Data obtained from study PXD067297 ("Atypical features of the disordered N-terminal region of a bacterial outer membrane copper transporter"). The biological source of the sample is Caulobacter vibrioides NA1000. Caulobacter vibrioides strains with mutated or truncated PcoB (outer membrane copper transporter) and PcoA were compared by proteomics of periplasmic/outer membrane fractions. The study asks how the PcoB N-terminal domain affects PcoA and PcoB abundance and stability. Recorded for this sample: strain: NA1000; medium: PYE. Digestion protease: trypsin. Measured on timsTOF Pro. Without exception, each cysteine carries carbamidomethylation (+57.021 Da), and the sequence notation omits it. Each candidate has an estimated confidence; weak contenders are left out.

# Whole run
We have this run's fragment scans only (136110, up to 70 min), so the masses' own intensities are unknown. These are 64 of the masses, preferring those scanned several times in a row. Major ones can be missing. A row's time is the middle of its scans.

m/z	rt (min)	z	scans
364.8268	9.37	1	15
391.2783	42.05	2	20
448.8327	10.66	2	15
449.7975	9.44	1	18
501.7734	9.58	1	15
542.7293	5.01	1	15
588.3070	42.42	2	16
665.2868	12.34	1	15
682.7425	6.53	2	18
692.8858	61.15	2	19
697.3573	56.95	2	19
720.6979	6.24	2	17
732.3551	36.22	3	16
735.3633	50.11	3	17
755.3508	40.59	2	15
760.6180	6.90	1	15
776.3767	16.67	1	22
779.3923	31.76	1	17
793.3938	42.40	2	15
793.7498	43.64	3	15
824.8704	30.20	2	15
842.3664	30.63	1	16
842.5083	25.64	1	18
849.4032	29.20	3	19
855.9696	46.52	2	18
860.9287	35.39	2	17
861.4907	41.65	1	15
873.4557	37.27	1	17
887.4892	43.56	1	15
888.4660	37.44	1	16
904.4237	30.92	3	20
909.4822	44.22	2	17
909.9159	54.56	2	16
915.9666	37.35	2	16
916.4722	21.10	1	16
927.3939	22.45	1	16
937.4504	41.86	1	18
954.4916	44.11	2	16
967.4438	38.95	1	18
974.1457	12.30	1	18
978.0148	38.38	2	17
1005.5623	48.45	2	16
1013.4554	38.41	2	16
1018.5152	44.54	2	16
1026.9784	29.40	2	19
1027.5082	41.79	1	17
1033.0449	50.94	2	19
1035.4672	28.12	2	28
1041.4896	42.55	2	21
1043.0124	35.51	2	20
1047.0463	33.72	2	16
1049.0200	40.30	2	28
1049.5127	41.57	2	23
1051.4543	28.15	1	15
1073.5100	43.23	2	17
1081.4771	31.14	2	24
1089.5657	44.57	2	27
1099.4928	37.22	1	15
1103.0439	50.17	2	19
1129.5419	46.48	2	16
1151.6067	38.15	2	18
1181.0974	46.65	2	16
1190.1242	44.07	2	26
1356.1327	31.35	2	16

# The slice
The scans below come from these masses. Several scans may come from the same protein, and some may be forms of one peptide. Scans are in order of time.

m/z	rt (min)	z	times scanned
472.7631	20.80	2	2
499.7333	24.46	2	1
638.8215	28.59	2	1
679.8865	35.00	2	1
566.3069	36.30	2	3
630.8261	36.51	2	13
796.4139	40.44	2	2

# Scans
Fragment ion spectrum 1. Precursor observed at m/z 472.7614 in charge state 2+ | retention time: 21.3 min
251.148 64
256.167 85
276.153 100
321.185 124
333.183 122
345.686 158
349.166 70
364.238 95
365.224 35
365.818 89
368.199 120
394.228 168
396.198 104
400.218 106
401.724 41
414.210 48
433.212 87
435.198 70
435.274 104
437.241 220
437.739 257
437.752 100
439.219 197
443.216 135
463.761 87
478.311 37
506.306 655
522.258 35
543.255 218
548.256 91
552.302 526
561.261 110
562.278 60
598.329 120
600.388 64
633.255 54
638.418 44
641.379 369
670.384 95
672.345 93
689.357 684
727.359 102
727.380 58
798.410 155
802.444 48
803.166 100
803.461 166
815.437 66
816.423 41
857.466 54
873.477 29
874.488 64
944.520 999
Fragment matches: 256.167 is b3; 276.153 is y2; 401.724 is y6++; 414.210 is internal HLY; 437.241 is y7++; 439.219 is y3; 463.761 is p-H2O++; 478.311 is a5; 506.306 is b5; 543.255 is internal HLYE; 552.302 is y4; 689.357 is y5; 798.410 is b7; 802.444 is y6; 873.477 is y7; 944.520 is p
Candidate peptides: {"AAIHLYEK": "99%"}
Protein: MarR-family HTH transcriptional regulator / N-acyltransferase (CCNA_03989, A0A0H3J4B5)

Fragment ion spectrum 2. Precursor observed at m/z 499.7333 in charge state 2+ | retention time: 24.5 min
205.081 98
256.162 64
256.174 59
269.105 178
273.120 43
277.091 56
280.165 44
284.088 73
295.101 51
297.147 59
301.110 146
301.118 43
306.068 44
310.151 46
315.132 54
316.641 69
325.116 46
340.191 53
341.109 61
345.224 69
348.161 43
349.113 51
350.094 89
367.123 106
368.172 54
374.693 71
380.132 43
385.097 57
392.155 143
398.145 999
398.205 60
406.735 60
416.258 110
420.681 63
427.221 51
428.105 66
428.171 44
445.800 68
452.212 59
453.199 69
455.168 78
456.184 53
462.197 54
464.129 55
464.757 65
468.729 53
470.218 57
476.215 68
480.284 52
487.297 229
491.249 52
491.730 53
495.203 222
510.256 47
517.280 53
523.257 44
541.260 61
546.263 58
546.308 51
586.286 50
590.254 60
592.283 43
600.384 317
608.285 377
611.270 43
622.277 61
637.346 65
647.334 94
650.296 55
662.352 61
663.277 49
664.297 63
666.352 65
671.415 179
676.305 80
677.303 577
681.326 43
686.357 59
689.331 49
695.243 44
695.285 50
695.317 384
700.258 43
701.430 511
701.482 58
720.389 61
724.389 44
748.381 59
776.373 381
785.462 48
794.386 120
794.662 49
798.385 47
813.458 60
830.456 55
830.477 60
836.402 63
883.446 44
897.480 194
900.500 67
Fragment matches: 205.081 is y2; 269.105 is b2; 348.161 is b6++; 380.132 is b3-H2O; 398.145 is b3; 427.221 is internal EPIS; 495.203 is b4; 608.285 is b5; 677.303 is b6-H2O; 695.317 is b6; 776.373 is b7-H2O; 794.386 is b7
Candidate peptides: {"MHEPISVGE": "98%"}
Protein: MarR-family HTH transcriptional regulator / N-acyltransferase (CCNA_03989, A0A0H3J4B5)

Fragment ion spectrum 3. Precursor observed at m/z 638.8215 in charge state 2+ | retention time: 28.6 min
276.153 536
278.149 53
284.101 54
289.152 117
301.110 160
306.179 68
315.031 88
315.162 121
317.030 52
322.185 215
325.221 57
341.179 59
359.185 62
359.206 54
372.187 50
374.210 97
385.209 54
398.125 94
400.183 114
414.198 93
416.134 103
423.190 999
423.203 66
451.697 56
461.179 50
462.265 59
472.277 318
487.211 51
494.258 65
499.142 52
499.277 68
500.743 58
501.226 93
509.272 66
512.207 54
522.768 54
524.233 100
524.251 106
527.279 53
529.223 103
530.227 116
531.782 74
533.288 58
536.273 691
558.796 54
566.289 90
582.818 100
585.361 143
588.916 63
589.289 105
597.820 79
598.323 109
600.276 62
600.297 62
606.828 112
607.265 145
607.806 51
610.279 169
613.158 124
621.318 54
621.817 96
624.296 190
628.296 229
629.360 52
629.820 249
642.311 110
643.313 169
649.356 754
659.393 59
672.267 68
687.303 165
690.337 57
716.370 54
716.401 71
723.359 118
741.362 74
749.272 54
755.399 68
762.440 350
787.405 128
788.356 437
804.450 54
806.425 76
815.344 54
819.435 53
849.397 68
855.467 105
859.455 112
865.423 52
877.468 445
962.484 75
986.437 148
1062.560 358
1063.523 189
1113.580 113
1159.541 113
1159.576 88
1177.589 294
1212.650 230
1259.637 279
Fragment matches: 276.153 is y2; 372.187 is a4; 374.210 is internal LIM[Oxidation]; 400.183 is b4; 414.198 is internal GQDL; 423.190 is y3; 472.277 is y4-CH4SO; 494.258 is y8-H2O++; 522.768 is y9-H2O++; 531.782 is y9++; 536.273 is y4; 585.361 is y5-CH4SO; 589.289 is y10++; 600.297 is a6; 606.828 is p-CH4SO++; 610.279 is b6-H2O; 628.296 is b6; 629.820 is p-H2O++; 649.356 is y5; 723.359 is b7-H2O; 762.440 is y6; 859.455 is y7-H2O; 877.468 is y7; 1062.560 is y9; 1113.580 is y10-CH4SO; 1159.576 is y10-H2O; 1177.589 is y10
Candidate peptides: {"VDGQDLLIM[Oxidation]KE": "99%"}
Protein: Co-chaperonin GroES (groES, B8H164)

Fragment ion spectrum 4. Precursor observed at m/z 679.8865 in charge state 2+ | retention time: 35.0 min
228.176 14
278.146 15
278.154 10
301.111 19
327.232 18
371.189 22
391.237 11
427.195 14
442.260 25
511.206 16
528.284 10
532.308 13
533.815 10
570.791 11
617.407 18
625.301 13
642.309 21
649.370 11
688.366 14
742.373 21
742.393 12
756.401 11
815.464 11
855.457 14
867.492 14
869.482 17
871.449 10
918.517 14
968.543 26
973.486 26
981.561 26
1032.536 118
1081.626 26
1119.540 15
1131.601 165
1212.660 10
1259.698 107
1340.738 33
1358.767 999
Fragment matches: 278.154 is y2; 391.237 is y3; 442.260 is b4; 532.308 is b10-H2O++; 617.407 is y5; 742.373 is b7; 855.457 is b8; 968.543 is b9; 1032.536 is y9; 1081.626 is b10; 1131.601 is y10; 1212.660 is b11; 1259.698 is y11; 1358.767 is p
Candidate peptides: {"VKVDGQDLLIMK": "99%"}
Protein: Co-chaperonin GroES (groES, B8H164)

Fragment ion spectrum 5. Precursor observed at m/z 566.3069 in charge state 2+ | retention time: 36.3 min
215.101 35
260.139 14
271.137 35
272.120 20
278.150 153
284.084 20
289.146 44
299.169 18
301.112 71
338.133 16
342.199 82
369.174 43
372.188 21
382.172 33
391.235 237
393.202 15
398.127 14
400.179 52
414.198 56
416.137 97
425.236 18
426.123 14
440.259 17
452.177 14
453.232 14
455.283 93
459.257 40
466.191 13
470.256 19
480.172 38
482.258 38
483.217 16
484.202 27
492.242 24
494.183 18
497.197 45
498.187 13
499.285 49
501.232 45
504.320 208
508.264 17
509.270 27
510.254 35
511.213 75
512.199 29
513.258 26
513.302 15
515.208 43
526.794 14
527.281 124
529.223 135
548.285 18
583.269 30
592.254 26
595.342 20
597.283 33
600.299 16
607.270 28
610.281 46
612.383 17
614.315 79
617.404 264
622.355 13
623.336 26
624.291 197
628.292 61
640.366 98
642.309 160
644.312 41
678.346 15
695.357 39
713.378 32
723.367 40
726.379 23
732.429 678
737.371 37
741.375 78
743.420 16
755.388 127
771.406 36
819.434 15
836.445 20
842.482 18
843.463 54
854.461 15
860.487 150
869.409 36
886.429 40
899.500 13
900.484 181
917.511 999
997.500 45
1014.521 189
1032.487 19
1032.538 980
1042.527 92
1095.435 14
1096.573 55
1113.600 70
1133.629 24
Against scan 4, this peptide measures about 227.16 Da lighter. Recurring here: that scan's y2, y3, y5 and y9. Moved by the same mass: scan 4's b4 to 215.101 (b2 here), b7 to 515.208 (b5 here), b8 to 628.292 (b6 here), b9 to 741.375 (b7 here), b10 to 854.461 (b8 here).
Fragment matches: 215.101 is b2; 260.139 is y2-H2O; 272.120 is b3; 278.150 is y2; 301.112 is internal DGQ; 342.199 is internal DLL; 372.188 is a4; 382.172 is b4-H2O; 391.235 is y3; 400.179 is b4; 414.198 is internal GQDL; 416.137 is internal DGQD; 455.283 is internal DLLI; 459.257 is y8++; 470.256 is internal QDLL; 497.197 is b5-H2O; 498.187 is b5-NH3; 504.320 is y4; 515.208 is b5; 600.299 is a6; 610.281 is b6-H2O; 617.404 is y5; 628.292 is b6; 713.378 is a7; 723.367 is b7-H2O; 732.429 is y6; 741.375 is b7; 836.445 is b8-H2O; 842.482 is y7-H2O; 843.463 is y7-NH3; 854.461 is b8; 860.487 is y7; 899.500 is y8-H2O; 900.484 is y8-NH3; 917.511 is y8; 1014.521 is y9-H2O; 1032.538 is y9
Candidate peptides: {"VDGQDLLIMK": "99%"}
Protein: Co-chaperonin GroES (groES, B8H164)

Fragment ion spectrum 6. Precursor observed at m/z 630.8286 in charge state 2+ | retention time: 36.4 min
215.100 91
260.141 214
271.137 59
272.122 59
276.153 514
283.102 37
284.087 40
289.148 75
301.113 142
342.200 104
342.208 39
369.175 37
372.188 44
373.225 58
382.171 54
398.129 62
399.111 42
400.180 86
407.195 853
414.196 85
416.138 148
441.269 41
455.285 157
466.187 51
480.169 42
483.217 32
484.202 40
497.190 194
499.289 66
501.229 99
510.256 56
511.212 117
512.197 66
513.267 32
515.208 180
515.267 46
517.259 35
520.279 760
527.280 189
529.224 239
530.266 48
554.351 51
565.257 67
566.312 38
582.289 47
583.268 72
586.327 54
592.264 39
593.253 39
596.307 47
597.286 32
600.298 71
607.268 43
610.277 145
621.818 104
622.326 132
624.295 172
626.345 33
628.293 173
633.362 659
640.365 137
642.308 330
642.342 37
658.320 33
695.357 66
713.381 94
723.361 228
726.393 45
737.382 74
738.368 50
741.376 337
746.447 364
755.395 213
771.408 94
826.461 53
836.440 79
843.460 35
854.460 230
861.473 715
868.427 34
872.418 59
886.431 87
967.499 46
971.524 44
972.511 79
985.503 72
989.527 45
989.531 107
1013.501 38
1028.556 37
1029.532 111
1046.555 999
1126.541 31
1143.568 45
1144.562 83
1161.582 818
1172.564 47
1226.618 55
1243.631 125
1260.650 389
Against scan 3, the neutral mass is about 15.99 Da lighter. Recurring here: that scan's b4, b6 and y2. Shifted by that mass: scan 3's y3 to 407.195, y4 to 520.279, y5 to 633.362, y6 to 746.447, y7 to 861.473.
Fragment matches: 215.100 is b2; 260.141 is internal MK; 272.122 is b3; 276.153 is y2; 301.113 is internal DGQ; 342.200 is internal DLL; 372.188 is a4; 373.225 is internal IMK; 382.171 is b4-H2O; 400.180 is b4; 407.195 is y3; 414.196 is internal GQDL; 416.138 is internal DGQD; 455.285 is internal DLLI; 515.208 is b5; 515.267 is y9-NH3++; 520.279 is y4; 600.298 is a6; 610.277 is b6-H2O; 621.818 is p-H2O++; 628.293 is b6; 633.362 is y5; 713.381 is a7; 723.361 is b7-H2O; 741.376 is b7; 746.447 is y6; 826.461 is a8; 843.460 is y7-H2O; 854.460 is b8; 861.473 is y7; 971.524 is y8-H2O; 972.511 is y8-NH3; 985.503 is b9; 989.531 is y8; 1029.532 is y9-NH3; 1046.555 is y9; 1143.568 is y10-H2O; 1144.562 is y10-NH3; 1161.582 is y10; 1260.650 is p
Candidate peptides: {"VDGQDLLIMKE": "99%"}
Protein: Co-chaperonin GroES (groES, B8H164)

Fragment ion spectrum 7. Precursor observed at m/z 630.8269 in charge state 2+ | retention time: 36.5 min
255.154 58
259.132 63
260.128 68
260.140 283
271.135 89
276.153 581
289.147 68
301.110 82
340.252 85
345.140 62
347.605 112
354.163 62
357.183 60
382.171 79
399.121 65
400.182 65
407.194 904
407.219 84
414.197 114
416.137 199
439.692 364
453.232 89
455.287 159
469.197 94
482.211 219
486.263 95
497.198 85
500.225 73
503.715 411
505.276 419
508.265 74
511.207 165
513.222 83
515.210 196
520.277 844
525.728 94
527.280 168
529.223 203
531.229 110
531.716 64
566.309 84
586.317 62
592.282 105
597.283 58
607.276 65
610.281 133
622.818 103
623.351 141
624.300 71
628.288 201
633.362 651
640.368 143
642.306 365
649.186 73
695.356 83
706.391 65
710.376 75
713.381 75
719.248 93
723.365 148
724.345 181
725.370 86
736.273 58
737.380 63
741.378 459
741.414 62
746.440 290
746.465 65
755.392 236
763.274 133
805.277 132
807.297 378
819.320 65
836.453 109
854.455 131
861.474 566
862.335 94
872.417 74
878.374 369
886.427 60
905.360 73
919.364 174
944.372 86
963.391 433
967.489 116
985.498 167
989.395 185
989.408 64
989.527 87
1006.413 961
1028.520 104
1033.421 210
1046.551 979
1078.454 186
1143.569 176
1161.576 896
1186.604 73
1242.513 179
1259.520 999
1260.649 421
Same precursor as scan 6 and at about the same time. Shared peaks include that scan's y3, y4, y5, y6, y7, y8, y9 and y10.
Fragment matches: 259.132 is y2-NH3; 260.140 is internal MK; 276.153 is y2; 301.110 is internal DGQ; 382.171 is b4-H2O; 400.182 is b4; 407.194 is y3; 414.197 is internal GQDL; 416.137 is internal DGQD; 455.287 is internal DLLI; 486.263 is y8-H2O++; 497.198 is b5-H2O; 515.210 is b5; 520.277 is y4; 610.281 is b6-H2O; 628.288 is b6; 633.362 is y5; 713.381 is a7; 723.365 is b7-H2O; 724.345 is b7-NH3; 741.378 is b7; 746.440 is y6; 836.453 is b8-H2O; 854.455 is b8; 861.474 is y7; 967.489 is b9-H2O; 985.498 is b9; 989.527 is y8; 1046.551 is y9; 1143.569 is y10-H2O; 1161.576 is y10; 1260.649 is p
Candidate peptides: {"VDGQDLLIMKE": "99%"}
Protein: Co-chaperonin GroES (groES, B8H164)

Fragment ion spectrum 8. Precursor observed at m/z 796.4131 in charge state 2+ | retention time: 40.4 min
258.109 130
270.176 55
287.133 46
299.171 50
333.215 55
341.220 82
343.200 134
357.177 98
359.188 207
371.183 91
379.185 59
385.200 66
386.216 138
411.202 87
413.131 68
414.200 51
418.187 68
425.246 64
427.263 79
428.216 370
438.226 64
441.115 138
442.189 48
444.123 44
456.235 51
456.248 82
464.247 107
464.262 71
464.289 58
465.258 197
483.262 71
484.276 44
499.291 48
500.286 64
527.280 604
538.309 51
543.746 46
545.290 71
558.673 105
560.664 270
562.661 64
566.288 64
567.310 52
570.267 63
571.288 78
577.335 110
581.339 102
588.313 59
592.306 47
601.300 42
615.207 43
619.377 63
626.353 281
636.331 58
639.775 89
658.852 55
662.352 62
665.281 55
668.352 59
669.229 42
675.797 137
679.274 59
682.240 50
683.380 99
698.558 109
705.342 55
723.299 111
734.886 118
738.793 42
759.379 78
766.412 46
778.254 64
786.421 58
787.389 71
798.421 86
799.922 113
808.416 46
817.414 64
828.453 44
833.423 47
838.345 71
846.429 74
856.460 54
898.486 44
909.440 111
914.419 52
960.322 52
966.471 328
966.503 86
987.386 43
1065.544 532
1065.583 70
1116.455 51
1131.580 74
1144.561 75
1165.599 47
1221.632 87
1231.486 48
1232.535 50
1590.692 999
Fragment matches: 258.109 is b3; 333.215 is y3; 357.177 is internal ADLG; 428.216 is b5; 464.247 is y4; 499.291 is a6; 527.280 is b6; 577.335 is y5; 626.353 is b7; 658.852 is y13-H2O++; 683.380 is b8; 766.412 is b9-H2O; 808.416 is y7; 909.440 is y8; 966.471 is y9; 1065.544 is y10; 1221.632 is y12
Candidate peptides: {"AADLGVVGTCALMVSK": "99%"}
Protein: MarR-family HTH transcriptional regulator / N-acyltransferase (CCNA_03989, A0A0H3J4B5)

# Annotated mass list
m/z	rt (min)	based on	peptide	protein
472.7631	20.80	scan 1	AAIHLYEK	MarR-family HTH transcriptional regulator / N-acyltransferase (A0A0H3J4B5)
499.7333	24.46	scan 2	MHEPISVGE	MarR-family HTH transcriptional regulator / N-acyltransferase (A0A0H3J4B5)
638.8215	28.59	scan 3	VDGQDLLIM[Oxidation]KE	groES
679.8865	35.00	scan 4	VKVDGQDLLIMK	groES
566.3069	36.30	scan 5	VDGQDLLIMK	groES
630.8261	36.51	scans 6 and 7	VDGQDLLIMKE	groES
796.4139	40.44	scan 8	AADLGVVGTCALMVSK	MarR-family HTH transcriptional regulator / N-acyltransferase (A0A0H3J4B5)

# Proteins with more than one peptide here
- Scans 1, 2 and 8: 3 peptides of MarR-family HTH transcriptional regulator / N-acyltransferase (CCNA_03989, A0A0H3J4B5). These scans cover residues 53-61, 218-233 and 283-290 of its 319 residues.
- Scans 3, 4, 5, 6 and 7: 3 peptides of Co-chaperonin GroES (groES, B8H164). These scans cover residues 75-87 of its 96 residues.